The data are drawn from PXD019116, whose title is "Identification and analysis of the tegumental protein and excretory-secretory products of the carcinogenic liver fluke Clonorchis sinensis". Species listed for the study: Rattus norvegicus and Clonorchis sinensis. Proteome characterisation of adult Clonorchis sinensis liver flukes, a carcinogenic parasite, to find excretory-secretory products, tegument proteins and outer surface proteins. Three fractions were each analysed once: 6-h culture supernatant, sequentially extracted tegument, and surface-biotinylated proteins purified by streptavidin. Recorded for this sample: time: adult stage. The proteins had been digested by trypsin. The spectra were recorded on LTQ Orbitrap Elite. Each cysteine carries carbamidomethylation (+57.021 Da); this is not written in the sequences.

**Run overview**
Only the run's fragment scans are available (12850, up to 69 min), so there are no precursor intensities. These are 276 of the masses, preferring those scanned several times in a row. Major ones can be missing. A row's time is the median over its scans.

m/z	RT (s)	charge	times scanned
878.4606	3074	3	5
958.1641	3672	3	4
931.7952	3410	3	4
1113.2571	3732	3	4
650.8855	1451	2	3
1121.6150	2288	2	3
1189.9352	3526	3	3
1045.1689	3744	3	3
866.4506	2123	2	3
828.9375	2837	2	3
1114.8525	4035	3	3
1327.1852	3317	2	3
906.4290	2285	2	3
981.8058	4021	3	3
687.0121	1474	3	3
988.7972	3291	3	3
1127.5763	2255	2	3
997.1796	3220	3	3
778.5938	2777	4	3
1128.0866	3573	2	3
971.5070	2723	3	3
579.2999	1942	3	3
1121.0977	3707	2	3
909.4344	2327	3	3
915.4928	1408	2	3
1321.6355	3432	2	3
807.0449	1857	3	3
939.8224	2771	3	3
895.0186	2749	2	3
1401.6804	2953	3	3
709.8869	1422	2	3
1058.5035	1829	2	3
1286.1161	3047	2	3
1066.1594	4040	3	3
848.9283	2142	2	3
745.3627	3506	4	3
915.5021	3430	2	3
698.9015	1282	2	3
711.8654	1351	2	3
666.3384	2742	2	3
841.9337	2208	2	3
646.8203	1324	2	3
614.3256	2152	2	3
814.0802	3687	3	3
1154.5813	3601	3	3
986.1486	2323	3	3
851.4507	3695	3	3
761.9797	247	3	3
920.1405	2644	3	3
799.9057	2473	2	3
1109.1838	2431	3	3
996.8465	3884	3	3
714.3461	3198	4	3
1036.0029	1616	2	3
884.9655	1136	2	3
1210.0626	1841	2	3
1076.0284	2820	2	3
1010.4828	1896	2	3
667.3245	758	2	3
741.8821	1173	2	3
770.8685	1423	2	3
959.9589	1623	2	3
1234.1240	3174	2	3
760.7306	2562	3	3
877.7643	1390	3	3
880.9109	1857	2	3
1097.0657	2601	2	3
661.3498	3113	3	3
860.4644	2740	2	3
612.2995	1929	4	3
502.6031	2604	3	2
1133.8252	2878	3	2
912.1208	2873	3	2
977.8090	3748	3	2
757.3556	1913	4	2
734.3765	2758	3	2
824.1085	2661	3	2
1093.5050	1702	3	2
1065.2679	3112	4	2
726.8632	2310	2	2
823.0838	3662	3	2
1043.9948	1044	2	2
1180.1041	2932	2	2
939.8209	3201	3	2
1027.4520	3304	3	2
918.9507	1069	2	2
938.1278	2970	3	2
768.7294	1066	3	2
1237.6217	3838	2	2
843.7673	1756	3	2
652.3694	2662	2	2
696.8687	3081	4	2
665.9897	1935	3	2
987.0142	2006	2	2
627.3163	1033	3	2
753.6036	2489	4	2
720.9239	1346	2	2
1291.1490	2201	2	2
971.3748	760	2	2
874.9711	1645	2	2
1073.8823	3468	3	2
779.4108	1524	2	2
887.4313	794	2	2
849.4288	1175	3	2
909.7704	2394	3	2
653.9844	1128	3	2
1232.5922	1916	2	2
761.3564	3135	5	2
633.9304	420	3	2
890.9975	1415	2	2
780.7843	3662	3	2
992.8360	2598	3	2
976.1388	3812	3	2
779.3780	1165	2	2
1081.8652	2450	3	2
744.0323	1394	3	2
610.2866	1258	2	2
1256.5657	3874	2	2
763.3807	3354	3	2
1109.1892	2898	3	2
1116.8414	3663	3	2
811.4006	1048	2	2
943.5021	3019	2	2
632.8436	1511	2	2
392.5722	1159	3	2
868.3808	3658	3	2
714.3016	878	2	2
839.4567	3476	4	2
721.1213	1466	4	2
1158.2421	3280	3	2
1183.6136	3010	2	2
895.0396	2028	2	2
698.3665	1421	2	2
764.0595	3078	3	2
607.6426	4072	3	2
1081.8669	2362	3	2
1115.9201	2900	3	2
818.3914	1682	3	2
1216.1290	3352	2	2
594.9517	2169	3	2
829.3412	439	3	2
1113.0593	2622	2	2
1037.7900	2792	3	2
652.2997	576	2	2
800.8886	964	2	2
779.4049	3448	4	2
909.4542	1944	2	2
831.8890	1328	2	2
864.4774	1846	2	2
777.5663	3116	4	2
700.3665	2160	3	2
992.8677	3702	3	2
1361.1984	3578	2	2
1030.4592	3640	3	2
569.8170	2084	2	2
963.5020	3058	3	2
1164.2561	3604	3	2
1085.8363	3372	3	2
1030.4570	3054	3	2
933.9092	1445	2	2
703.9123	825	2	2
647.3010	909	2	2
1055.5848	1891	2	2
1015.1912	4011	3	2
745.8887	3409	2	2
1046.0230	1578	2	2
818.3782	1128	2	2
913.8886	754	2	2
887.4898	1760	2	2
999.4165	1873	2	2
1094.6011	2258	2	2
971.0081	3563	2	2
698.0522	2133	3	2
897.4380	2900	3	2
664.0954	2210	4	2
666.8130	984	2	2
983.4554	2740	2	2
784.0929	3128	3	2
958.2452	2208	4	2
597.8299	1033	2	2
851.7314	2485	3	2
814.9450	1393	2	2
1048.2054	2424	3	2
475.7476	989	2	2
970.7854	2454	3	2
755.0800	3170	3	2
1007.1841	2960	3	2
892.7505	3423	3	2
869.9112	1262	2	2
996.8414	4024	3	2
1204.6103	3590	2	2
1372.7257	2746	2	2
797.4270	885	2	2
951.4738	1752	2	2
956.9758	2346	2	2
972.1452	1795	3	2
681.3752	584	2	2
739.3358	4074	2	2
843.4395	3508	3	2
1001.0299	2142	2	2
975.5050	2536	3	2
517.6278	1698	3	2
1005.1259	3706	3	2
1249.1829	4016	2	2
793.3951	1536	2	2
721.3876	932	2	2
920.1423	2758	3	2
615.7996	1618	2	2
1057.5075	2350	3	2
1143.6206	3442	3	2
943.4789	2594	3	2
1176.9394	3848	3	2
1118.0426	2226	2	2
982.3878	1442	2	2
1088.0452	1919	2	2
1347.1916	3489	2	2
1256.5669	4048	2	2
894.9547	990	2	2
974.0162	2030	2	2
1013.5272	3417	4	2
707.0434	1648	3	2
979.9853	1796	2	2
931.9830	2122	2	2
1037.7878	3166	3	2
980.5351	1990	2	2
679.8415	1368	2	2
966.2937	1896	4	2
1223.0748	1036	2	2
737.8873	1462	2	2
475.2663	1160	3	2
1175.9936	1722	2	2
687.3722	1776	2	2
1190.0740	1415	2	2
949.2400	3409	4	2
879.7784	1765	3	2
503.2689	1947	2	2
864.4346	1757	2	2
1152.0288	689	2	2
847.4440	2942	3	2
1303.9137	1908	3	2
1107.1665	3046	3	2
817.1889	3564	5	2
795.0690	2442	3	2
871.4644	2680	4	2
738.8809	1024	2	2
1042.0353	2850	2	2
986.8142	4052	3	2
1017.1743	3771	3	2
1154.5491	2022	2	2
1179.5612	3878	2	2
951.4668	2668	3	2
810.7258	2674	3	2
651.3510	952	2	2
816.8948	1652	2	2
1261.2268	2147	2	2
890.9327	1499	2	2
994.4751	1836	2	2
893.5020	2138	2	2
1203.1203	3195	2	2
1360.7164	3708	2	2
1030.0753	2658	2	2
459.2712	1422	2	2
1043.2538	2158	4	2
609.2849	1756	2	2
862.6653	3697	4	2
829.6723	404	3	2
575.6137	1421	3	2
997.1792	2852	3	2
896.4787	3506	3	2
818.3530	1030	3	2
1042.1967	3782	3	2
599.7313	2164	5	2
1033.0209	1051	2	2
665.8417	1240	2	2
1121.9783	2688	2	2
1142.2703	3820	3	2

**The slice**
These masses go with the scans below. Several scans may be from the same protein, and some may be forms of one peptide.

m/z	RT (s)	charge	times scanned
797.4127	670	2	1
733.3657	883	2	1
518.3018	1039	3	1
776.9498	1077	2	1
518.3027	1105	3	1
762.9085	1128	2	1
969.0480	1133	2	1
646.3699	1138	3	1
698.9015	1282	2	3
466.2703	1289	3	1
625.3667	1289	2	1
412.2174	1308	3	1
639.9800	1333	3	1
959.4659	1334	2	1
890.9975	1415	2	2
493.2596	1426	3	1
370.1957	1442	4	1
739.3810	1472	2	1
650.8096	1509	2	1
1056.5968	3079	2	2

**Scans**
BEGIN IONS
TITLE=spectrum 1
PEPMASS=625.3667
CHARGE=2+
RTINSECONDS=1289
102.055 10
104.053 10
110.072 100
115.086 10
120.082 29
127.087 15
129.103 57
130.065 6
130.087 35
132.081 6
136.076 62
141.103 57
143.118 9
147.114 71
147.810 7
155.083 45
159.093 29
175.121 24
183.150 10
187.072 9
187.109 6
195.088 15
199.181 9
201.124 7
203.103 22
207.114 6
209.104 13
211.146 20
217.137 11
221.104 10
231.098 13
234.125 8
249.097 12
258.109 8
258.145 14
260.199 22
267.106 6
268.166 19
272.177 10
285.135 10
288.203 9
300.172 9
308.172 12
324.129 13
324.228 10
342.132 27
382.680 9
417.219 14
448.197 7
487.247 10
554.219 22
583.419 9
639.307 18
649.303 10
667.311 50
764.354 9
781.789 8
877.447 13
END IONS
Sequences that fit: {"TEEHGLPIILK": "99%"}
From: Pyruvate carboxylase (CSKR_100146, A0A8T1LZE6)
Peak assignments:
| m/z | ion |
|---|---|
| 147.114 | y1 |
| 260.199 | y2 |
| 583.419 | y5 |
| 231.098 | b2 |
| 554.219 | b5 |
| 667.311 | b6 |
| 764.354 | b7 |
| 382.680 | b7²⁺ |
| 877.447 | b8 |
| 129.103 | y1-H2O |
| 130.087 | y1-NH3 |
| 342.132 | b3-H2O |
| 649.303 | b6-H2O |
| 203.103 | a2 |
| 639.307 | a6 |
| 268.166 | GLP internal |
| 308.172 | HGL internal |
| 324.129 | EHG internal |
| 324.228 | LPI internal |
| 102.055 | imm. E |
| 110.072 | imm. H |

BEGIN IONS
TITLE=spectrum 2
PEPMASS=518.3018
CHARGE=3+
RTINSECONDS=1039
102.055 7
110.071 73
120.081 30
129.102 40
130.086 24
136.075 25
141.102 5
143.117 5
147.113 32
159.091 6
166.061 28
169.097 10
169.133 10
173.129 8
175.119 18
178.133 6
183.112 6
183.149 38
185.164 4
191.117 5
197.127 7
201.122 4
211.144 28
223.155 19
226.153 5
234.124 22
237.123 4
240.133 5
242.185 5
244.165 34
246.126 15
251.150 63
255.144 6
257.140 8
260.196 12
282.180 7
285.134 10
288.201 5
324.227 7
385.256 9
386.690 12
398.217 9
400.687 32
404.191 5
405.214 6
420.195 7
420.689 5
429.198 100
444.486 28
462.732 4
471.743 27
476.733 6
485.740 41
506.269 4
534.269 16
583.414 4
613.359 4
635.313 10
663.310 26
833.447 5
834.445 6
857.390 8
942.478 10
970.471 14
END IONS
Against scan 1, the neutral mass is about 303.16 Da heavier. Recurring here: that scan's y1, y2 and y5. Moved by the same mass: that scan's b2 to 534.269 (b4 here), b5 to 857.390 (b7 here), b6 to 970.471 (b8 here).
Sequences that fit: {"RFTEEHGLPIILK": "99%"}
From: Pyruvate carboxylase (CSKR_100146, A0A8T1LZE6)
Peak assignments:
| m/z | ion |
|---|---|
| 147.113 | y1 |
| 260.196 | y2 |
| 583.414 | y5 |
| 534.269 | b4 |
| 663.310 | b5 |
| 400.687 | b6²⁺ |
| 857.390 | b7 |
| 429.198 | b7²⁺ |
| 970.471 | b8 |
| 485.740 | b8²⁺ |
| 129.102 | y1-H2O |
| 130.086 | y1-NH3 |
| 242.185 | y2-H2O |
| 420.195 | b7-H2O²⁺ |
| 420.689 | b7-NH3²⁺ |
| 476.733 | b8-H2O²⁺ |
| 506.269 | a4 |
| 635.313 | a5 |
| 942.478 | a8 |
| 183.149 | LP-CO internal |
| 211.144 | LP internal |
| 324.227 | LPI internal |
| 102.055 | imm. E |
| 110.071 | imm. H |
| 120.081 | imm. F |

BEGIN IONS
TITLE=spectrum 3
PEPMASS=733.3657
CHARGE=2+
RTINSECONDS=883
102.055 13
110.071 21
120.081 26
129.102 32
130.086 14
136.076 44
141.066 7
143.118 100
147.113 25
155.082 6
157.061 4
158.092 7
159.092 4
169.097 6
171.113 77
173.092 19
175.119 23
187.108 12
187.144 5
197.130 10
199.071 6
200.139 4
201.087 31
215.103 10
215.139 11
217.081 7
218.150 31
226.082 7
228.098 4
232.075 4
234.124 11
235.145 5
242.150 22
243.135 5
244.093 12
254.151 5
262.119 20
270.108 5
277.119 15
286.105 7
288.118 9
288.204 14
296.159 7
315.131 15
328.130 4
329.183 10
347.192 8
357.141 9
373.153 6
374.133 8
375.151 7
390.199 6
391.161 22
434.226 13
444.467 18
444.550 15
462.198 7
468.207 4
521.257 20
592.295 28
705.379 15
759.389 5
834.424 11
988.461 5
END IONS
Sequences that fit: {"AVAENFEIASSEAK": "99%"}
From: Pyruvate carboxylase (CSKR_100146, A0A8T1LZE6)
Peak assignments:
| m/z | ion |
|---|---|
| 147.113 | y1 |
| 218.150 | y2 |
| 347.192 | y3 |
| 434.226 | y4 |
| 521.257 | y5 |
| 592.295 | y6 |
| 705.379 | y7 |
| 834.424 | y8 |
| 171.113 | b2 |
| 242.150 | b3 |
| 129.102 | y1-H2O |
| 130.086 | y1-NH3 |
| 200.139 | y2-H2O |
| 329.183 | y3-H2O |
| 468.207 | b5-NH3 |
| 143.118 | a2 |
| 173.092 | AE-CO internal |
| 199.071 | SE-H2O internal |
| 201.087 | AE internal |
| 215.139 | EI-CO internal |
| 217.081 | SE internal |
| 226.082 | EN-H2O internal |
| 234.124 | NF-CO internal |
| 243.135 | EI internal |
| 244.093 | EN internal |
| 262.119 | NF internal |
| 270.108 | SEA-H2O internal |
| 277.119 | FE internal |
| 288.118 | SEA internal |
| 315.131 | AEN internal |
| 373.153 | ENF-H2O internal |
| 375.151 | ASSE internal |
| 391.161 | ENF internal |
| 462.198 | AENF internal |
| 102.055 | imm. E |
| 120.081 | imm. F |

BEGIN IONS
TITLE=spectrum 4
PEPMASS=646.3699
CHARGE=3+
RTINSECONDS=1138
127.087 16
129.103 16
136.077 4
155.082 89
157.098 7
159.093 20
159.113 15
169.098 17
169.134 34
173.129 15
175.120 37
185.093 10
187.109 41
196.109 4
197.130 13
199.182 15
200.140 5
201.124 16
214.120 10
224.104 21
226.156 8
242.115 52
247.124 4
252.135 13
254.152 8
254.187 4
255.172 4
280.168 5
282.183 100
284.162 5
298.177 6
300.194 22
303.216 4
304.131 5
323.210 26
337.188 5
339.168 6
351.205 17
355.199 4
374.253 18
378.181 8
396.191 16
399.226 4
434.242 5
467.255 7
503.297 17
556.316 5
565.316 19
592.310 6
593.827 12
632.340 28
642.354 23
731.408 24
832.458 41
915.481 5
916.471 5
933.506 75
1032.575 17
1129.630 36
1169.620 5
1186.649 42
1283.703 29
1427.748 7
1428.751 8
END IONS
Sequences that fit: {"VSIIPGSPGPVTTVEEAKR": "99%"}
From: Pyruvate carboxylase (CSKR_100146, A0A8T1LZE6)
Peak assignments:
| m/z | ion |
|---|---|
| 175.120 | y1 |
| 303.216 | y2 |
| 374.253 | y3 |
| 503.297 | y4 |
| 632.340 | y5 |
| 731.408 | y6 |
| 832.458 | y7 |
| 933.506 | y8 |
| 467.255 | y8²⁺ |
| 1032.575 | y9 |
| 1129.630 | y10 |
| 565.316 | y10²⁺ |
| 1186.649 | y11 |
| 593.827 | y11²⁺ |
| 1283.703 | y12 |
| 642.354 | y12²⁺ |
| 1427.748 | y14 |
| 187.109 | b2 |
| 300.194 | b3 |
| 916.471 | y8-NH3 |
| 556.316 | y10-H2O²⁺ |
| 1169.620 | y11-NH3 |
| 169.098 | b2-H2O |
| 282.183 | b3-H2O |
| 159.113 | a2 |
| 127.087 | PG-CO internal |
| 155.082 | PG internal |
| 157.098 | SP-CO internal |
| 169.134 | PV-CO internal |
| 173.129 | SI-CO internal |
| 185.093 | SP internal |
| 197.130 | PV internal |
| 200.140 | AK internal |
| 201.124 | SI internal |
| 224.104 | PGS-H2O internal |
| 242.115 | PGS internal |
| 252.135 | PGP internal |
| 254.152 | GPV internal |
| 280.168 | PVT-H2O internal |
| 298.177 | PVT internal |
| 339.168 | PGSP internal |
| 351.205 | PGPV internal |
| 355.199 | IPGS internal |
| 396.191 | PGSPG internal |
| 399.226 | PVTT internal |
| 1428.751 | y14 isotope |

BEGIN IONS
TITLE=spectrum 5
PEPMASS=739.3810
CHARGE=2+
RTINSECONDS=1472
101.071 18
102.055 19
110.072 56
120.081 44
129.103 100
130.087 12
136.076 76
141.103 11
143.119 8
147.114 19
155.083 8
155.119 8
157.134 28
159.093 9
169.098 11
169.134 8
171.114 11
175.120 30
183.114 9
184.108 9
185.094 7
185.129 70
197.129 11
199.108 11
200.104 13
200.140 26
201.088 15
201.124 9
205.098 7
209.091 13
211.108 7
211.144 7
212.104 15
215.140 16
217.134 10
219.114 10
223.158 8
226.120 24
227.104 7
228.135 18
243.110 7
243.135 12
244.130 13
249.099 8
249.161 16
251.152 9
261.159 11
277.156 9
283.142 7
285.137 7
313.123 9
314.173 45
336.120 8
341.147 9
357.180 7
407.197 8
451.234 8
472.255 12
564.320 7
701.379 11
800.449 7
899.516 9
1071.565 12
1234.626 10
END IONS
Sequences that fit: {"DKYGDVVHLFER": "98%"}
From: Pyruvate carboxylase (CSKR_100146, A0A8T1LZE6)
Peak assignments:
| m/z | ion |
|---|---|
| 175.120 | y1 |
| 451.234 | y3 |
| 564.320 | y4 |
| 701.379 | y5 |
| 800.449 | y6 |
| 899.516 | y7 |
| 1071.565 | y9 |
| 1234.626 | y10 |
| 244.130 | b2 |
| 407.197 | b3 |
| 226.120 | b2-H2O |
| 227.104 | b2-NH3 |
| 314.173 | DVV internal |
| 336.120 | YGD internal |
| 102.055 | imm. E |
| 110.072 | imm. H |
| 120.081 | imm. F |
| 136.076 | imm. Y |

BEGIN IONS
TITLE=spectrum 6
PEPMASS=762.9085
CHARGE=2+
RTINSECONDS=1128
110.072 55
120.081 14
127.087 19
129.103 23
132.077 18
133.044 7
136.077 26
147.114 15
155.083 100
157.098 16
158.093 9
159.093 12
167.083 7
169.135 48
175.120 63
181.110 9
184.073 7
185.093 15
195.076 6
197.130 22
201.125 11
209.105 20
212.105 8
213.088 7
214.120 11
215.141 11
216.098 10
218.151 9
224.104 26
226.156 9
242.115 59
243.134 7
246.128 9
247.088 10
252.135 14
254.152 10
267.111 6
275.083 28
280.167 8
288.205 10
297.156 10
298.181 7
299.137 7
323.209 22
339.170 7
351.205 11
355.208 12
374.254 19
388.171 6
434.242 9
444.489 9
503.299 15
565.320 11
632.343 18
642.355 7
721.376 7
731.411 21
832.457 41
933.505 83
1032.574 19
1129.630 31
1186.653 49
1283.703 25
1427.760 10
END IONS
Against scan 4, this peptide measures about 412.29 Da lighter. Shared peaks include scan 4's y8, y9, y10, y10²⁺, y11, y12, y12²⁺ and y14.
Sequences that fit: {"PGSPGPVTTVEEAKR": "99%"}
From: Pyruvate carboxylase (CSKR_100146, A0A8T1LZE6)
Peak assignments:
| m/z | ion |
|---|---|
| 175.120 | y1 |
| 374.254 | y3 |
| 503.299 | y4 |
| 632.343 | y5 |
| 731.411 | y6 |
| 832.457 | y7 |
| 933.505 | y8 |
| 1032.574 | y9 |
| 1129.630 | y10 |
| 565.320 | y10²⁺ |
| 1186.653 | y11 |
| 1283.703 | y12 |
| 642.355 | y12²⁺ |
| 1427.760 | y14 |
| 155.083 | b2 |
| 242.115 | b3 |
| 339.170 | b4 |
| 158.093 | y1-NH3 |
| 224.104 | b3-H2O |
| 127.087 | a2 |
| 214.120 | a3 |
| 157.098 | SP-CO internal |
| 167.083 | SP-H2O internal |
| 169.135 | PV-CO internal |
| 185.093 | SP internal |
| 197.130 | PV internal |
| 201.125 | VT internal |
| 252.135 | PGP internal |
| 254.152 | GPV internal |
| 280.167 | PVT-H2O internal |
| 298.181 | PVT internal |
| 299.137 | GSPG internal |
| 351.205 | PGPV internal |

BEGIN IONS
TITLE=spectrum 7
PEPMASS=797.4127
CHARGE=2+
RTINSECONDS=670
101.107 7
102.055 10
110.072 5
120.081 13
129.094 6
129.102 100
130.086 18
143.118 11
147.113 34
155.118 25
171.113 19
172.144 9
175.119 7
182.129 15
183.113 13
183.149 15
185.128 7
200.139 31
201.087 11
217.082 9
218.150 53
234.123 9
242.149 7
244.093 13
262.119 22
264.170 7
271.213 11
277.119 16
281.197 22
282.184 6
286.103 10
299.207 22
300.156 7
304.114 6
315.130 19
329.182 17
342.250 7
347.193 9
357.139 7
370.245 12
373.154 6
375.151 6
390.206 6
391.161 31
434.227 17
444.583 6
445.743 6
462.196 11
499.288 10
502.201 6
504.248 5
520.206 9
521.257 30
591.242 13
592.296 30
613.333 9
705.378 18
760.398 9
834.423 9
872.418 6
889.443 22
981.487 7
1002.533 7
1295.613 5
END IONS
Relative to scan 3, this peptide measures about 128.09 Da heavier. The peaks in common include scan 3's y1, y2, y3, y4, y5, y6, y7 and y8. Moved by the same mass: scan 3's b2 to 299.207 (b3 here), b3 to 370.245 (b4 here).
Sequences that fit: {"KAVAENFEIASSEAK": "99%"}
From: Pyruvate carboxylase (CSKR_100146, A0A8T1LZE6)
Peak assignments:
| m/z | ion |
|---|---|
| 147.113 | y1 |
| 218.150 | y2 |
| 347.193 | y3 |
| 434.227 | y4 |
| 521.257 | y5 |
| 592.296 | y6 |
| 705.378 | y7 |
| 834.423 | y8 |
| 981.487 | y9 |
| 1295.613 | y12 |
| 200.139 | b2 |
| 299.207 | b3 |
| 370.245 | b4 |
| 499.288 | b5 |
| 613.333 | b6 |
| 760.398 | b7 |
| 889.443 | b8 |
| 1002.533 | b9 |
| 129.102 | y1-H2O |
| 130.086 | y1-NH3 |
| 329.182 | y3-H2O |
| 182.129 | b2-H2O |
| 183.113 | b2-NH3 |
| 281.197 | b3-H2O |
| 282.184 | b3-NH3 |
| 872.418 | b8-NH3 |
| 101.107 | a1 |
| 172.144 | a2 |
| 271.213 | a3 |
| 342.250 | a4 |
| 143.118 | AV-CO internal |
| 171.113 | AV internal |
| 185.128 | IA internal |
| 201.087 | AE internal |
| 217.082 | SE internal |
| 234.123 | NF-CO internal |
| 242.149 | AVA internal |
| 244.093 | EN internal |
| 262.119 | NF internal |
| 277.119 | FE internal |
| 286.103 | SSE-H2O internal |
| 300.156 | VAE internal |
| 304.114 | SSE internal |
| 315.130 | AEN internal |
| 375.151 | ASSE internal |
| 391.161 | ENF internal |
| 462.196 | AENF internal |
| 504.248 | NFEI internal |
| 520.206 | ENFE internal |
| 102.055 | imm. E |
| 120.081 | imm. F |

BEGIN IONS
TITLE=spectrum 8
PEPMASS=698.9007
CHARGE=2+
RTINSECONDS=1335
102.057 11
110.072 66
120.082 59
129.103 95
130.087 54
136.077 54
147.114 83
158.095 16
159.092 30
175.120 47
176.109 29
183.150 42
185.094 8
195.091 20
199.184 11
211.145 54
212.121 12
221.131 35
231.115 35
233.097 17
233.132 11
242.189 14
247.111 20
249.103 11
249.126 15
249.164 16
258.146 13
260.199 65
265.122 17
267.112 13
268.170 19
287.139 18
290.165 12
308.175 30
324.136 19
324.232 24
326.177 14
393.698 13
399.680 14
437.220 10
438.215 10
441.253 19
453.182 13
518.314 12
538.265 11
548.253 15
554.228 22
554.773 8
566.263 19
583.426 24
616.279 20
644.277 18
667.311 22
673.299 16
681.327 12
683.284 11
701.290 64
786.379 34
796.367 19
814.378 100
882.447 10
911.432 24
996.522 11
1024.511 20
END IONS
Relative to scan 1, the neutral mass is about 147.07 Da heavier. The peaks in common include that scan's y1, y2 and y5. Moved by the same mass: that scan's b5 to 701.290 (b6 here), b6 to 814.378 (b7 here), b7 to 911.432 (b8 here), b8 to 1024.511 (b9 here).
Sequences that fit: {"FTEEHGLPIILK": "99%"}
From: Pyruvate carboxylase (CSKR_100146, A0A8T1LZE6)
Peak assignments:
| m/z | ion |
|---|---|
| 147.114 | y1 |
| 260.199 | y2 |
| 583.426 | y5 |
| 249.126 | b2 |
| 644.277 | b5 |
| 701.290 | b6 |
| 814.378 | b7 |
| 911.432 | b8 |
| 1024.511 | b9 |
| 129.103 | y1-H2O |
| 130.087 | y1-NH3 |
| 242.189 | y2-H2O |
| 231.115 | b2-H2O |
| 683.284 | b6-H2O |
| 796.367 | b7-H2O |
| 221.131 | a2 |
| 616.279 | a5 |
| 673.299 | a6 |
| 786.379 | a7 |
| 996.522 | a9 |
| 183.150 | LP-CO internal |
| 195.091 | HG internal |
| 211.145 | LP internal |
| 267.112 | EH internal |
| 308.175 | HGL internal |
| 324.232 | LPI internal |
| 437.220 | EHGL internal |
| 102.057 | imm. E |
| 110.072 | imm. H |
| 120.082 | imm. F |

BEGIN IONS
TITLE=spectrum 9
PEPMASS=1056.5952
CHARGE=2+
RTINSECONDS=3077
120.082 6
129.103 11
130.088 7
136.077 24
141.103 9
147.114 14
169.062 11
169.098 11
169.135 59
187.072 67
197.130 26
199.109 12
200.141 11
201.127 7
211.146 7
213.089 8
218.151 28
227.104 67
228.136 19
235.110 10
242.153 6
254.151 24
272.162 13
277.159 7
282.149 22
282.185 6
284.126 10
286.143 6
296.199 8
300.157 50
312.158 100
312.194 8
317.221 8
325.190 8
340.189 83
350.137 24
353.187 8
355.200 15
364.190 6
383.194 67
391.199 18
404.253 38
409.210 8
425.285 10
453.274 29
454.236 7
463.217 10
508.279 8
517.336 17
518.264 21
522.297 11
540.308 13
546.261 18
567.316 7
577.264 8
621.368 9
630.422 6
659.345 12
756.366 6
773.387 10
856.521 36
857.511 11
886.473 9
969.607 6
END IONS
Sequences that fit: {"EGLAPVDAYLNIPEIISVAK": "99%"}
From: Pyruvate carboxylase (CSKR_100146, A0A8T1LZE6)
Peak assignments:
| m/z | ion |
|---|---|
| 147.114 | y1 |
| 218.151 | y2 |
| 317.221 | y3 |
| 404.253 | y4 |
| 517.336 | y5 |
| 630.422 | y6 |
| 856.521 | y8 |
| 969.607 | y9 |
| 187.072 | b2 |
| 300.157 | b3 |
| 567.316 | b6 |
| 129.103 | y1-H2O |
| 130.088 | y1-NH3 |
| 200.141 | y2-H2O |
| 201.127 | y2-NH3 |
| 169.062 | b2-H2O |
| 282.149 | b3-H2O |
| 353.187 | b4-H2O |
| 272.162 | a3 |
| 242.153 | GLA internal |
| 282.185 | LAP internal |
| 286.143 | VDA internal |
| 312.158 | PVD internal |
| 325.190 | NIP internal |
| 340.189 | IPE internal |
| 350.137 | DAY internal |
| 383.194 | APVD internal |
| 391.199 | YLN internal |
| 453.274 | IPEI internal |
| 454.236 | NIPE internal |
| 540.308 | PEIIS internal |
| 546.261 | PVDAY internal |
| 659.345 | PVDAYL internal |
| 136.077 | imm. Y |

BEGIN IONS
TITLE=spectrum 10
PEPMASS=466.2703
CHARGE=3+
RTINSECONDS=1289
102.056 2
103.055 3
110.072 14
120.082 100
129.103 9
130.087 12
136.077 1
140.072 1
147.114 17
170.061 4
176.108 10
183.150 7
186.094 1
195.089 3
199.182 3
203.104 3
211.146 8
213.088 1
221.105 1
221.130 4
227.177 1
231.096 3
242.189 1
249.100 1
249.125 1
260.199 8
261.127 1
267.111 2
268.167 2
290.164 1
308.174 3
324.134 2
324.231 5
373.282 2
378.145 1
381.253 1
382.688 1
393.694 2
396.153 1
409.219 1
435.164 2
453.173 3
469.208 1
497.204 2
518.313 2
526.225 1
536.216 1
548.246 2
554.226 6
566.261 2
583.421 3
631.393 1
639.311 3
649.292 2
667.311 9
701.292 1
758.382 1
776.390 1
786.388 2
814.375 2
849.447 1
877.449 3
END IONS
The same neutral mass as scan 8, in a different charge state. The peaks in common include that scan's b2, b6, b7, y1, y2 and y5.
Sequences that fit: {"FTEEHGLPIILK": "99%"}
From: Pyruvate carboxylase (CSKR_100146, A0A8T1LZE6)
Peak assignments:
| m/z | ion |
|---|---|
| 147.114 | y1 |
| 260.199 | y2 |
| 373.282 | y3 |
| 583.421 | y5 |
| 249.125 | b2 |
| 701.292 | b6 |
| 814.375 | b7 |
| 129.103 | y1-H2O |
| 130.087 | y1-NH3 |
| 242.189 | y2-H2O |
| 221.130 | a2 |
| 786.388 | a7 |
| 183.150 | LP-CO internal |
| 195.089 | HG internal |
| 199.182 | II-CO internal |
| 211.146 | LP internal |
| 227.177 | II internal |
| 249.100 | EH-H2O internal |
| 267.111 | EH internal |
| 268.167 | GLP internal |
| 308.174 | HGL internal |
| 324.134 | EHG internal |
| 324.231 | LPI internal |
| 378.145 | EEH-H2O internal |
| 381.253 | GLPI internal |
| 396.153 | EEH internal |
| 453.173 | EEHG internal |
| 497.204 | TEEH internal |
| 102.056 | imm. E |
| 110.072 | imm. H |
| 120.082 | imm. F |

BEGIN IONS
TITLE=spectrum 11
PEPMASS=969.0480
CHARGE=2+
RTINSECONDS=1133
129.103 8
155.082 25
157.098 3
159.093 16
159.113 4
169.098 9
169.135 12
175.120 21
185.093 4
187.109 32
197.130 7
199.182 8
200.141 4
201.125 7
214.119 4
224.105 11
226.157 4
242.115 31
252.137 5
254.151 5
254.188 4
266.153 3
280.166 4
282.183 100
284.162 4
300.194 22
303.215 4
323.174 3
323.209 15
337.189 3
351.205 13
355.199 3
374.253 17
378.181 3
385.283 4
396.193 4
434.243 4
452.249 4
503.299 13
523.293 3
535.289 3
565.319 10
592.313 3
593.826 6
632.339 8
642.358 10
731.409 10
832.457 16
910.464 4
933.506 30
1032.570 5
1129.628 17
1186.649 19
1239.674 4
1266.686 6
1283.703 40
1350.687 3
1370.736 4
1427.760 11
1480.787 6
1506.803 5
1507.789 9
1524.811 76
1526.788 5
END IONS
The same neutral mass as scan 4, at another charge and at about the same time. Recurring here: that scan's y9, y10, y10²⁺, y11, y11²⁺, y12, y12²⁺ and y14.
Sequences that fit: {"VSIIPGSPGPVTTVEEAKR": "99%"}
From: Pyruvate carboxylase (CSKR_100146, A0A8T1LZE6)
Peak assignments:
| m/z | ion |
|---|---|
| 175.120 | y1 |
| 303.215 | y2 |
| 374.253 | y3 |
| 503.299 | y4 |
| 632.339 | y5 |
| 731.409 | y6 |
| 832.457 | y7 |
| 933.506 | y8 |
| 1032.570 | y9 |
| 1129.628 | y10 |
| 565.319 | y10²⁺ |
| 1186.649 | y11 |
| 593.826 | y11²⁺ |
| 1283.703 | y12 |
| 642.358 | y12²⁺ |
| 1370.736 | y13 |
| 1427.760 | y14 |
| 1524.811 | y15 |
| 187.109 | b2 |
| 300.194 | b3 |
| 1266.686 | y12-NH3 |
| 1506.803 | y15-H2O |
| 1507.789 | y15-NH3 |
| 169.098 | b2-H2O |
| 282.183 | b3-H2O |
| 159.113 | a2 |
| 155.082 | PG internal |
| 157.098 | SP-CO internal |
| 169.135 | PV-CO internal |
| 185.093 | SP internal |
| 197.130 | PV internal |
| 200.141 | AK internal |
| 201.125 | SI internal |
| 224.105 | PGS-H2O internal |
| 242.115 | PGS internal |
| 252.137 | PGP internal |
| 254.151 | GPV internal |
| 351.205 | PGPV internal |
| 355.199 | IPGS internal |
| 396.193 | PGSPG internal |

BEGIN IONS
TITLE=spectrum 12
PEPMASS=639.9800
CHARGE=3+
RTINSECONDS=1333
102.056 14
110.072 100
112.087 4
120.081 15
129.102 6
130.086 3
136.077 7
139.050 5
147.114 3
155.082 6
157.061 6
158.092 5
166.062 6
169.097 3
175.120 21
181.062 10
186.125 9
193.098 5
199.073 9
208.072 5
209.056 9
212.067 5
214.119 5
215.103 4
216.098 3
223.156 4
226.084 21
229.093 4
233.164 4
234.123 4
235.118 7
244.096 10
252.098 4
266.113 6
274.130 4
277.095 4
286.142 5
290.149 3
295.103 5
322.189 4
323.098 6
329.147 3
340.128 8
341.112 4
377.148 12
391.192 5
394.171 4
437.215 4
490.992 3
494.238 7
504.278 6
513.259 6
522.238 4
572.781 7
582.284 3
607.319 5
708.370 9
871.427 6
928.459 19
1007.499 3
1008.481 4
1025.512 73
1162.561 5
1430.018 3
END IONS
Sequences that fit: {"ENNVDAIHPGYGFLSER": "99%"}
From: Pyruvate carboxylase (CSKR_100146, A0A8T1LZE6)
Peak assignments:
| m/z | ion |
|---|---|
| 175.120 | y1 |
| 391.192 | y3 |
| 504.278 | y4 |
| 708.370 | y6 |
| 871.427 | y7 |
| 928.459 | y8 |
| 1025.512 | y9 |
| 513.259 | y9²⁺ |
| 1162.561 | y10 |
| 244.096 | b2 |
| 158.092 | y1-NH3 |
| 1007.499 | y9-H2O |
| 1008.481 | y9-NH3 |
| 572.781 | y10-H2O²⁺ |
| 226.084 | b2-H2O |
| 340.128 | b3-H2O |
| 341.112 | b3-NH3 |
| 102.056 | a1 |
| 216.098 | a2 |
| 155.082 | PG internal |
| 186.125 | NV-CO internal |
| 214.119 | NV internal |
| 215.103 | VD internal |
| 229.093 | NN internal |
| 235.118 | HP internal |
| 286.142 | VDA internal |
| 322.189 | AIH internal |
| 329.147 | NVD internal |
| 437.215 | DAIH internal |
| 522.238 | PGYGF internal |
| 110.072 | imm. H |
| 112.087 | imm. R-NH3 |
| 120.081 | imm. F |
| 136.077 | imm. Y |

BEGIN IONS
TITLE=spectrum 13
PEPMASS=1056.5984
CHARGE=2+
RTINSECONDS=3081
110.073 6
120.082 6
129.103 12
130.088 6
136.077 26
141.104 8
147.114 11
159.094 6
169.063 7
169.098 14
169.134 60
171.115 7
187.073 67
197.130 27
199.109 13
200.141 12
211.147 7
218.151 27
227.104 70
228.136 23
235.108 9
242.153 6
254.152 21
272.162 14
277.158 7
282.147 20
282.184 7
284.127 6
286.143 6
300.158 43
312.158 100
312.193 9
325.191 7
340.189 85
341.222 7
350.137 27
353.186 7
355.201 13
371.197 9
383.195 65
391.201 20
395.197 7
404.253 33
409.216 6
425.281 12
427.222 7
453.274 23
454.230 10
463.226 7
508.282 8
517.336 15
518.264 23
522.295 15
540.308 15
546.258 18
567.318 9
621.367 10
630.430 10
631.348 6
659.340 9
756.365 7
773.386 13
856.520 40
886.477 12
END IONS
Same precursor as scan 9 and at about the same time. Shared peaks include that scan's b2, b3, b6, y1, y2, y4, y5 and y8.
Sequences that fit: {"EGLAPVDAYLNIPEIISVAK": "99%"}
From: Pyruvate carboxylase (CSKR_100146, A0A8T1LZE6)
Peak assignments:
| m/z | ion |
|---|---|
| 147.114 | y1 |
| 218.151 | y2 |
| 404.253 | y4 |
| 517.336 | y5 |
| 856.520 | y8 |
| 187.073 | b2 |
| 300.158 | b3 |
| 371.197 | b4 |
| 567.318 | b6 |
| 129.103 | y1-H2O |
| 130.088 | y1-NH3 |
| 200.141 | y2-H2O |
| 169.063 | b2-H2O |
| 282.147 | b3-H2O |
| 353.186 | b4-H2O |
| 272.162 | a3 |
| 242.153 | GLA internal |
| 282.184 | LAP internal |
| 286.143 | VDA internal |
| 312.158 | PVD internal |
| 325.191 | NIP internal |
| 340.189 | IPE internal |
| 341.222 | LNI internal |
| 350.137 | DAY internal |
| 383.195 | APVD internal |
| 391.201 | YLN internal |
| 453.274 | IPEI internal |
| 454.230 | NIPE internal |
| 540.308 | PEIIS internal |
| 546.258 | PVDAY internal |
| 659.340 | PVDAYL internal |
| 136.077 | imm. Y |

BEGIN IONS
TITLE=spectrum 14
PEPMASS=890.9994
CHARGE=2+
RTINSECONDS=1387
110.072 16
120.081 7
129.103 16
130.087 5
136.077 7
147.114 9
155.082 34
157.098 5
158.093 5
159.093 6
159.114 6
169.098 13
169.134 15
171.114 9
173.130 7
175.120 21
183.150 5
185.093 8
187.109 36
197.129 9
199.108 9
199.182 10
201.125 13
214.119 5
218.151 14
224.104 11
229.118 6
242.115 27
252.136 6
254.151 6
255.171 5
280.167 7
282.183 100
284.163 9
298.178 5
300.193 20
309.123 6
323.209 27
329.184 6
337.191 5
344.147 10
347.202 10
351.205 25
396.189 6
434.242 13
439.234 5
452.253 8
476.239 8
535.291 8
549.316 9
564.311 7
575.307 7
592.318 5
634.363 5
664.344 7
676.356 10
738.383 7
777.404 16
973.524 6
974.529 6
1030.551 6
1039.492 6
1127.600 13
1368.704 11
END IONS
Compared with scan 11, this peptide measures about 156.10 Da lighter. Shared peaks include scan 11's b2 and b3. Shifted by that mass: scan 11's y2 to 147.114 (y1 here), y3 to 218.151 (y2 here), y5 to 476.239 (y4 here), y6 to 575.307 (y5 here), y7 to 676.356 (y6 here).
Sequences that fit: {"VSIIPGSPGPVTTVEEAK": "99%"}
From: Pyruvate carboxylase (CSKR_100146, A0A8T1LZE6)
Peak assignments:
| m/z | ion |
|---|---|
| 147.114 | y1 |
| 218.151 | y2 |
| 476.239 | y4 |
| 575.307 | y5 |
| 676.356 | y6 |
| 777.404 | y7 |
| 973.524 | y9 |
| 1030.551 | y10 |
| 1127.600 | y11 |
| 1368.704 | y14 |
| 187.109 | b2 |
| 300.193 | b3 |
| 129.103 | y1-H2O |
| 130.087 | y1-NH3 |
| 201.125 | y2-NH3 |
| 329.184 | y3-H2O |
| 169.098 | b2-H2O |
| 282.183 | b3-H2O |
| 159.114 | a2 |
| 155.082 | PG internal |
| 157.098 | SP-CO internal |
| 169.134 | PV-CO internal |
| 185.093 | SP internal |
| 197.129 | PV internal |
| 224.104 | PGS-H2O internal |
| 229.118 | VE internal |
| 242.115 | PGS internal |
| 252.136 | PGP internal |
| 254.151 | GPV internal |
| 280.167 | PVT-H2O internal |
| 298.178 | PVT internal |
| 351.205 | PGPV internal |
| 396.189 | PGSPG internal |
| 452.253 | PGPVT internal |
| 974.529 | y9 isotope |

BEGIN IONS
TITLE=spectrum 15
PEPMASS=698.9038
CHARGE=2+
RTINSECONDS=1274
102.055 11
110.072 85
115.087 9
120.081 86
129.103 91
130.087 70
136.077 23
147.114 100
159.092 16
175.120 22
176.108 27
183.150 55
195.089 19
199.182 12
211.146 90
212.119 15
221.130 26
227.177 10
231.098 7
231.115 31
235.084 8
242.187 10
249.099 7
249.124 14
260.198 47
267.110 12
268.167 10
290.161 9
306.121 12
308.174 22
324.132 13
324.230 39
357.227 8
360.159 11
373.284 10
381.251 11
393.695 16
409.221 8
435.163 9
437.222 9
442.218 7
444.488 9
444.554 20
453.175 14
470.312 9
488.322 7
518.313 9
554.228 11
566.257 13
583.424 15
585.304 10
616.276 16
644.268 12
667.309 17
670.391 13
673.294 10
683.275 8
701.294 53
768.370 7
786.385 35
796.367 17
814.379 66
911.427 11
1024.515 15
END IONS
Same neutral mass as scan 10, in a different charge state and at about the same time. Shared peaks include that scan's b2, b6, b7, y1, y2, y3 and y5.
Sequences that fit: {"FTEEHGLPIILK": "99%"}
From: Pyruvate carboxylase (CSKR_100146, A0A8T1LZE6)
Peak assignments:
| m/z | ion |
|---|---|
| 147.114 | y1 |
| 260.198 | y2 |
| 373.284 | y3 |
| 583.424 | y5 |
| 249.124 | b2 |
| 644.268 | b5 |
| 701.294 | b6 |
| 814.379 | b7 |
| 911.427 | b8 |
| 1024.515 | b9 |
| 129.103 | y1-H2O |
| 130.087 | y1-NH3 |
| 242.187 | y2-H2O |
| 231.115 | b2-H2O |
| 360.159 | b3-H2O |
| 683.275 | b6-H2O |
| 796.367 | b7-H2O |
| 221.130 | a2 |
| 616.276 | a5 |
| 673.294 | a6 |
| 786.385 | a7 |
| 183.150 | LP-CO internal |
| 195.089 | HG internal |
| 199.182 | II-CO internal |
| 211.146 | LP internal |
| 227.177 | II internal |
| 231.098 | TE internal |
| 249.099 | EH-H2O internal |
| 267.110 | EH internal |
| 268.167 | GLP internal |
| 306.121 | EHG-H2O internal |
| 308.174 | HGL internal |
| 324.132 | EHG internal |
| 324.230 | LPI internal |
| 381.251 | GLPI internal |
| 453.175 | EEHG internal |
| 102.055 | imm. E |
| 110.072 | imm. H |
| 120.081 | imm. F |

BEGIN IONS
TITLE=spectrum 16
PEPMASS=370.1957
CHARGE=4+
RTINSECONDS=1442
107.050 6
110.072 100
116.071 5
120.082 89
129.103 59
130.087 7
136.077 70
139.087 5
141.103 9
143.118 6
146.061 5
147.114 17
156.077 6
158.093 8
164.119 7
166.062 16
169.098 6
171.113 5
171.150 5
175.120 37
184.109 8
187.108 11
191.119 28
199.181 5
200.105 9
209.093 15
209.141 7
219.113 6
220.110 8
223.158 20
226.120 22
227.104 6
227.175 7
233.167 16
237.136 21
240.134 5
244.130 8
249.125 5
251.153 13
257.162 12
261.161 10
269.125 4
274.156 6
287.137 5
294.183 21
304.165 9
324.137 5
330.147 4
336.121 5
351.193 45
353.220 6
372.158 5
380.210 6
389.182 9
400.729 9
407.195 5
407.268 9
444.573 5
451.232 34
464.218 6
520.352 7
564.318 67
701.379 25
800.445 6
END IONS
The same neutral mass as scan 5, in a different charge state. Shared peaks include scan 5's b2, b3, y1, y3, y4, y5 and y6.
Sequences that fit: {"DKYGDVVHLFER": "99%"}
From: Pyruvate carboxylase (CSKR_100146, A0A8T1LZE6)
Peak assignments:
| m/z | ion |
|---|---|
| 175.120 | y1 |
| 304.165 | y2 |
| 451.232 | y3 |
| 226.120 | y3²⁺ |
| 564.318 | y4 |
| 701.379 | y5 |
| 351.193 | y5²⁺ |
| 800.445 | y6 |
| 400.729 | y6²⁺ |
| 244.130 | b2 |
| 407.195 | b3 |
| 464.218 | b4 |
| 158.093 | y1-NH3 |
| 287.137 | y2-NH3 |
| 227.104 | b2-NH3 |
| 389.182 | b3-H2O |
| 209.141 | VH-CO internal |
| 223.158 | HL-CO internal |
| 233.167 | LF-CO internal |
| 237.136 | VH internal |
| 251.153 | HL internal |
| 261.161 | LF internal |
| 336.121 | YGD internal |
| 110.072 | imm. H |
| 120.082 | imm. F |
| 136.077 | imm. Y |

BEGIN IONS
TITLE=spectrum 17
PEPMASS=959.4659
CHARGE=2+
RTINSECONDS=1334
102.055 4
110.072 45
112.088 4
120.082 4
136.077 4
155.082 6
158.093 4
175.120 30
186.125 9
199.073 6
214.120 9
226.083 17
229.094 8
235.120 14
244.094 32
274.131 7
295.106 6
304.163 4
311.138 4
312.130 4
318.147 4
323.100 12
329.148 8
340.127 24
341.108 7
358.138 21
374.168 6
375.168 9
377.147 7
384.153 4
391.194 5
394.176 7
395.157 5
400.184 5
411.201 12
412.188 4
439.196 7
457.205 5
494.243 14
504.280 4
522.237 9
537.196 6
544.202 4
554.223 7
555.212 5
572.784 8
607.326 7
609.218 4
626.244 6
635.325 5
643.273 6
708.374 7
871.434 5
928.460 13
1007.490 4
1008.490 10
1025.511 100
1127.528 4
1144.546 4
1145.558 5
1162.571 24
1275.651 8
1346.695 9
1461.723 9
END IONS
Same neutral mass as scan 12, at another charge and at about the same time. The peaks in common include scan 12's y1, y3, y4, y6, y7, y8, y9 and y10.
Sequences that fit: {"ENNVDAIHPGYGFLSER": "99%"}
From: Pyruvate carboxylase (CSKR_100146, A0A8T1LZE6)
Peak assignments:
| m/z | ion |
|---|---|
| 175.120 | y1 |
| 304.163 | y2 |
| 391.194 | y3 |
| 504.280 | y4 |
| 708.374 | y6 |
| 871.434 | y7 |
| 928.460 | y8 |
| 1025.511 | y9 |
| 1162.571 | y10 |
| 1275.651 | y11 |
| 1346.695 | y12 |
| 1461.723 | y13 |
| 244.094 | b2 |
| 358.138 | b3 |
| 457.205 | b4 |
| 643.273 | b6 |
| 158.093 | y1-NH3 |
| 374.168 | y3-NH3 |
| 1007.490 | y9-H2O |
| 1008.490 | y9-NH3 |
| 572.784 | y10-H2O²⁺ |
| 226.083 | b2-H2O |
| 340.127 | b3-H2O |
| 341.108 | b3-NH3 |
| 439.196 | b4-H2O |
| 554.223 | b5-H2O |
| 555.212 | b5-NH3 |
| 626.244 | b6-NH3 |
| 102.055 | a1 |
| 155.082 | PG internal |
| 186.125 | NV-CO internal |
| 214.120 | NV internal |
| 229.094 | NN internal |
| 235.120 | HP internal |
| 318.147 | PGY internal |
| 329.148 | NVD internal |
| 375.168 | PGYG internal |
| 400.184 | NVDA internal |
| 522.237 | PGYGF internal |
| 635.325 | PGYGFL internal |
| 110.072 | imm. H |
| 112.088 | imm. R-NH3 |
| 120.082 | imm. F |
| 136.077 | imm. Y |

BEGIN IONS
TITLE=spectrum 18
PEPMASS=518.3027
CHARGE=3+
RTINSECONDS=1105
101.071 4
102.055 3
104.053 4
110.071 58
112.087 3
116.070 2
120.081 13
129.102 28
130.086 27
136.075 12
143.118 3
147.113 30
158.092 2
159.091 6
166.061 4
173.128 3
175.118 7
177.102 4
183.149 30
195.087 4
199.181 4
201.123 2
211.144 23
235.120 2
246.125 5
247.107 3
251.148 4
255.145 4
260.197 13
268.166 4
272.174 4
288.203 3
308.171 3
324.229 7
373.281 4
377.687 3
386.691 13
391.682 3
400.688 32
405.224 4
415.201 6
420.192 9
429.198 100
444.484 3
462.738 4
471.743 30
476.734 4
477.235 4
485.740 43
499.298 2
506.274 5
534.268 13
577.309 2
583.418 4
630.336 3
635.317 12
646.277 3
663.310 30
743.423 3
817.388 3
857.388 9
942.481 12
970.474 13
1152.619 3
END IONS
Same precursor as scan 2. The peaks in common include that scan's b6²⁺, b7, b7²⁺, b8, b8²⁺, y1, y2 and y5.
Sequences that fit: {"RFTEEHGLPIILK": "99%"}
From: Pyruvate carboxylase (CSKR_100146, A0A8T1LZE6)
Peak assignments:
| m/z | ion |
|---|---|
| 147.113 | y1 |
| 260.197 | y2 |
| 373.281 | y3 |
| 583.418 | y5 |
| 405.224 | b3 |
| 534.268 | b4 |
| 663.310 | b5 |
| 400.688 | b6²⁺ |
| 857.388 | b7 |
| 429.198 | b7²⁺ |
| 970.474 | b8 |
| 485.740 | b8²⁺ |
| 129.102 | y1-H2O |
| 130.086 | y1-NH3 |
| 646.277 | b5-NH3 |
| 391.682 | b6-H2O²⁺ |
| 420.192 | b7-H2O²⁺ |
| 476.734 | b8-H2O²⁺ |
| 506.274 | a4 |
| 635.317 | a5 |
| 942.481 | a8 |
| 183.149 | LP-CO internal |
| 195.087 | HG internal |
| 211.144 | LP internal |
| 268.166 | GLP internal |
| 308.171 | HGL internal |
| 324.229 | LPI internal |
| 102.055 | imm. E |
| 110.071 | imm. H |
| 112.087 | imm. R-NH3 |
| 120.081 | imm. F |
| 477.235 | b8-H2O²⁺ isotope |

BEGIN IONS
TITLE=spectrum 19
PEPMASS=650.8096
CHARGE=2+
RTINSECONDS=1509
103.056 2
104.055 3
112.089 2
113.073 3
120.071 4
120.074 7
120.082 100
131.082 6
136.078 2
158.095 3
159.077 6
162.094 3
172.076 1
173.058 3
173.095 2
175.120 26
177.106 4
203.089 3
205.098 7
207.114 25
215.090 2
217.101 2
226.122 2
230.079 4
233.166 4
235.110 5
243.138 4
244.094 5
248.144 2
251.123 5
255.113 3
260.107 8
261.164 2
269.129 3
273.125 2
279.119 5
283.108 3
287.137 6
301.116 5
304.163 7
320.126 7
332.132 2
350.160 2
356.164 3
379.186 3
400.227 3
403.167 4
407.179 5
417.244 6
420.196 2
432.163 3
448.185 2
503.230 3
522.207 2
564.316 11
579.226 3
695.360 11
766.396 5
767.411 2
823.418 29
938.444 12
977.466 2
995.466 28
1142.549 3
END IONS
Sequences that fit: {"ASFGDGAMFIER": "99%"}
From: Pyruvate carboxylase (CSKR_100146, A0A8T1LZE6)
Peak assignments:
| m/z | ion |
|---|---|
| 175.120 | y1 |
| 304.163 | y2 |
| 417.244 | y3 |
| 564.316 | y4 |
| 695.360 | y5 |
| 766.396 | y6 |
| 823.418 | y7 |
| 938.444 | y8 |
| 995.466 | y9 |
| 159.077 | b2 |
| 158.095 | y1-NH3 |
| 287.137 | y2-NH3 |
| 400.227 | y3-NH3 |
| 977.466 | y9-H2O |
| 131.082 | a2 |
| 173.058 | GD internal |
| 205.098 | FG internal |
| 207.114 | SF-CO internal |
| 230.079 | GDG internal |
| 235.110 | SF internal |
| 243.138 | IE internal |
| 244.094 | DGA internal |
| 251.123 | MF-CO internal |
| 260.107 | GAM internal |
| 279.119 | MF internal |
| 301.116 | GDGA internal |
| 320.126 | FGD internal |
| 407.179 | GAMF internal |
| 104.055 | imm. M |
| 112.089 | imm. R-NH3 |
| 120.082 | imm. F |

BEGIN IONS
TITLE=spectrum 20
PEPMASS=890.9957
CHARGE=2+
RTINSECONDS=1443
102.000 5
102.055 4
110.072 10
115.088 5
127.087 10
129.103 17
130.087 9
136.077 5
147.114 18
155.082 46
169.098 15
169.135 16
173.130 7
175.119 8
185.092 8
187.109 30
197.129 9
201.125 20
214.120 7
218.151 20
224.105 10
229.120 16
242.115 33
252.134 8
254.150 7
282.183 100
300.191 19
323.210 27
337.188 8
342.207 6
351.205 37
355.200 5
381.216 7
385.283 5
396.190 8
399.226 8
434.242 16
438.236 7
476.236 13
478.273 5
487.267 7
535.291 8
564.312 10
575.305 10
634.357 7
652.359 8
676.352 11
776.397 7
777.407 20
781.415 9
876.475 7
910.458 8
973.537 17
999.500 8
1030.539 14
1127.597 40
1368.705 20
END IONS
Same precursor as scan 14. Shared peaks include scan 14's y4, y5, y6, y7, y9, y10, y11 and y14.
Sequences that fit: {"VSIIPGSPGPVTTVEEAK": "99%"}
From: Pyruvate carboxylase (CSKR_100146, A0A8T1LZE6)
Peak assignments:
| m/z | ion |
|---|---|
| 147.114 | y1 |
| 218.151 | y2 |
| 476.236 | y4 |
| 575.305 | y5 |
| 676.352 | y6 |
| 777.407 | y7 |
| 876.475 | y8 |
| 973.537 | y9 |
| 487.267 | y9²⁺ |
| 1030.539 | y10 |
| 1127.597 | y11 |
| 564.312 | y11²⁺ |
| 1368.705 | y14 |
| 187.109 | b2 |
| 300.191 | b3 |
| 129.103 | y1-H2O |
| 130.087 | y1-NH3 |
| 201.125 | y2-NH3 |
| 169.098 | b2-H2O |
| 282.183 | b3-H2O |
| 127.087 | PG-CO internal |
| 155.082 | PG internal |
| 169.135 | PV-CO internal |
| 185.092 | SP internal |
| 197.129 | PV internal |
| 224.105 | PGS-H2O internal |
| 229.120 | VE internal |
| 242.115 | PGS internal |
| 252.134 | PGP internal |
| 254.150 | GPV internal |
| 351.205 | PGPV internal |
| 355.200 | IPGS internal |
| 396.190 | PGSPG internal |
| 399.226 | PVTT internal |
| 102.055 | imm. E |

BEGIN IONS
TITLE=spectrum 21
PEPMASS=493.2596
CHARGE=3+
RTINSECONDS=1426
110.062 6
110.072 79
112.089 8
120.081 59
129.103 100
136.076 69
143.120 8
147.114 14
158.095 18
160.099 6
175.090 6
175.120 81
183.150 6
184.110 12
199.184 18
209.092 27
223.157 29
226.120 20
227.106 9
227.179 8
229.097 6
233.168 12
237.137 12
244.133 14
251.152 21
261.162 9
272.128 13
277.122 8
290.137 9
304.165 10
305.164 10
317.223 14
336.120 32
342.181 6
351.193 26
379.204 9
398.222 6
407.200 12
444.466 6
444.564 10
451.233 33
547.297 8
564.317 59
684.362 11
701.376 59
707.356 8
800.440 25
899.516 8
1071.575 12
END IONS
Same neutral mass as scan 16, in a different charge state and at about the same time. Recurring here: that scan's y1, y2, y3, y3²⁺, y4, y5, y5²⁺ and y6.
Sequences that fit: {"DKYGDVVHLFER": "95%"}
From: Pyruvate carboxylase (CSKR_100146, A0A8T1LZE6)
Peak assignments:
| m/z | ion |
|---|---|
| 175.120 | y1 |
| 304.165 | y2 |
| 451.233 | y3 |
| 226.120 | y3²⁺ |
| 564.317 | y4 |
| 701.376 | y5 |
| 351.193 | y5²⁺ |
| 800.440 | y6 |
| 899.516 | y7 |
| 1071.575 | y9 |
| 244.133 | b2 |
| 407.200 | b3 |
| 158.095 | y1-NH3 |
| 547.297 | y4-NH3 |
| 684.362 | y5-NH3 |
| 342.181 | y5-H2O²⁺ |
| 227.106 | b2-NH3 |
| 379.204 | a3 |
| 223.157 | HL-CO internal |
| 233.168 | LF-CO internal |
| 237.137 | VH internal |
| 251.152 | HL internal |
| 261.162 | LF internal |
| 272.128 | GDV internal |
| 277.122 | FE internal |
| 336.120 | YGD internal |
| 398.222 | HLF internal |
| 110.072 | imm. H |
| 112.089 | imm. R-NH3 |
| 120.081 | imm. F |
| 136.076 | imm. Y |

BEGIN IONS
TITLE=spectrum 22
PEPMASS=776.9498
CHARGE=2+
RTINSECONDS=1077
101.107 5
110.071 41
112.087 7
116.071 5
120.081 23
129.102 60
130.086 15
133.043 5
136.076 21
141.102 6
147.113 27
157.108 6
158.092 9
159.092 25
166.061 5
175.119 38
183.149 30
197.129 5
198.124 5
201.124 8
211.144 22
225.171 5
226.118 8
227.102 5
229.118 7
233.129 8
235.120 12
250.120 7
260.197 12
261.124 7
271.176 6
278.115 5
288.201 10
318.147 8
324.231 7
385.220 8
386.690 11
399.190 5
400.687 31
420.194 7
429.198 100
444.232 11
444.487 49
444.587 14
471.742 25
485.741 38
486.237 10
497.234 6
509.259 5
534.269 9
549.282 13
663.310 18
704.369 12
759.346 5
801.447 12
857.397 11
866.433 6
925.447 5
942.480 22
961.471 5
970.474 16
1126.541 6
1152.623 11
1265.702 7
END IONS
Same neutral mass as scan 18, at another charge and at about the same time. Recurring here: scan 18's b5, b6²⁺, b7, b7²⁺, b8, b8²⁺, y1 and y2.
Sequences that fit: {"RFTEEHGLPIILK": "99%"}
From: Pyruvate carboxylase (CSKR_100146, A0A8T1LZE6)
Peak assignments:
| m/z | ion |
|---|---|
| 147.113 | y1 |
| 260.197 | y2 |
| 534.269 | b4 |
| 663.310 | b5 |
| 400.687 | b6²⁺ |
| 857.397 | b7 |
| 429.198 | b7²⁺ |
| 970.474 | b8 |
| 485.741 | b8²⁺ |
| 129.102 | y1-H2O |
| 130.086 | y1-NH3 |
| 420.194 | b7-H2O²⁺ |
| 942.480 | a8 |
| 324.231 | LPI internal |
| 101.107 | imm. K |
| 110.071 | imm. H |
| 112.087 | imm. R-NH3 |
| 120.081 | imm. F |

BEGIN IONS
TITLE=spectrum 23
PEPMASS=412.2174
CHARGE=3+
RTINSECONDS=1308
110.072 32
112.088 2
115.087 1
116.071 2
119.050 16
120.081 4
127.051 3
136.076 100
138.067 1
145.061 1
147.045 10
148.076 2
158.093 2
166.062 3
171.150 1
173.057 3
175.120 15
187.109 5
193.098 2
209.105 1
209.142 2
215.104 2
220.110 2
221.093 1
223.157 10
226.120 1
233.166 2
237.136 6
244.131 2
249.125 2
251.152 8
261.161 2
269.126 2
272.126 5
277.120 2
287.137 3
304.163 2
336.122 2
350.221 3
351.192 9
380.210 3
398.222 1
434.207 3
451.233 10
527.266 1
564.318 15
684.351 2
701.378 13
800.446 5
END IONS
Relative to scan 5, the neutral mass is about 243.12 Da lighter. The peaks in common include that scan's y1, y3, y4, y5 and y6.
Sequences that fit: {"YGDVVHLFER": "99%"}
From: Pyruvate carboxylase (CSKR_100146, A0A8T1LZE6)
Peak assignments:
| m/z | ion |
|---|---|
| 175.120 | y1 |
| 304.163 | y2 |
| 451.233 | y3 |
| 226.120 | y3²⁺ |
| 564.318 | y4 |
| 701.378 | y5 |
| 351.192 | y5²⁺ |
| 800.446 | y6 |
| 221.093 | b2 |
| 336.122 | b3 |
| 158.093 | y1-NH3 |
| 287.137 | y2-NH3 |
| 434.207 | y3-NH3 |
| 684.351 | y5-NH3 |
| 193.098 | a2 |
| 145.061 | GD-CO internal |
| 173.057 | GD internal |
| 187.109 | DV-CO internal |
| 209.142 | VH-CO internal |
| 215.104 | DV internal |
| 223.157 | HL-CO internal |
| 233.166 | LF-CO internal |
| 237.136 | VH internal |
| 249.125 | FE-CO internal |
| 251.152 | HL internal |
| 261.161 | LF internal |
| 272.126 | GDV internal |
| 277.120 | FE internal |
| 350.221 | VHL internal |
| 398.222 | HLF internal |
| 527.266 | HLFE internal |
| 110.072 | imm. H |
| 112.088 | imm. R-NH3 |
| 120.081 | imm. F |
| 136.076 | imm. Y |

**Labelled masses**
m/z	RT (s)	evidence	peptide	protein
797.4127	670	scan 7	KAVAENFEIASSEAK	Pyruvate carboxylase (A0A8T1LZE6)
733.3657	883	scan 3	AVAENFEIASSEAK	Pyruvate carboxylase (A0A8T1LZE6)
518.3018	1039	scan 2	RFTEEHGLPIILK	Pyruvate carboxylase (A0A8T1LZE6)
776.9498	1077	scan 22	RFTEEHGLPIILK	Pyruvate carboxylase (A0A8T1LZE6)
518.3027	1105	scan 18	RFTEEHGLPIILK	Pyruvate carboxylase (A0A8T1LZE6)
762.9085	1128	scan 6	PGSPGPVTTVEEAKR	Pyruvate carboxylase (A0A8T1LZE6)
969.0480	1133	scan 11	VSIIPGSPGPVTTVEEAKR	Pyruvate carboxylase (A0A8T1LZE6)
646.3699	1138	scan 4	VSIIPGSPGPVTTVEEAKR	Pyruvate carboxylase (A0A8T1LZE6)
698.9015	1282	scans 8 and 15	FTEEHGLPIILK	Pyruvate carboxylase (A0A8T1LZE6)
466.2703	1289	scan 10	FTEEHGLPIILK	Pyruvate carboxylase (A0A8T1LZE6)
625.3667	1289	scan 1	TEEHGLPIILK	Pyruvate carboxylase (A0A8T1LZE6)
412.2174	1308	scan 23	YGDVVHLFER	Pyruvate carboxylase (A0A8T1LZE6)
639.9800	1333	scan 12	ENNVDAIHPGYGFLSER	Pyruvate carboxylase (A0A8T1LZE6)
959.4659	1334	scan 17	ENNVDAIHPGYGFLSER	Pyruvate carboxylase (A0A8T1LZE6)
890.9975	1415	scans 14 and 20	VSIIPGSPGPVTTVEEAK	Pyruvate carboxylase (A0A8T1LZE6)
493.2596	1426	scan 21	DKYGDVVHLFER	Pyruvate carboxylase (A0A8T1LZE6)
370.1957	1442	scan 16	DKYGDVVHLFER	Pyruvate carboxylase (A0A8T1LZE6)
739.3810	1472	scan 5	DKYGDVVHLFER	Pyruvate carboxylase (A0A8T1LZE6)
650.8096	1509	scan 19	ASFGDGAMFIER	Pyruvate carboxylase (A0A8T1LZE6)
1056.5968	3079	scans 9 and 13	EGLAPVDAYLNIPEIISVAK	Pyruvate carboxylase (A0A8T1LZE6)

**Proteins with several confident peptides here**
- Scans 1, 2, 3, 4, 5, 6, 7, 8, 9, 10, 11, 12, 13, 14, 15, 16, 17, 18, 19, 20, 21, 22 and 23: 13 peptides of Pyruvate carboxylase (CSKR_100146, A0A8T1LZE6). These scans cover residues 94-130, 170-200, 217-243 and 258-269 of its 1185 residues.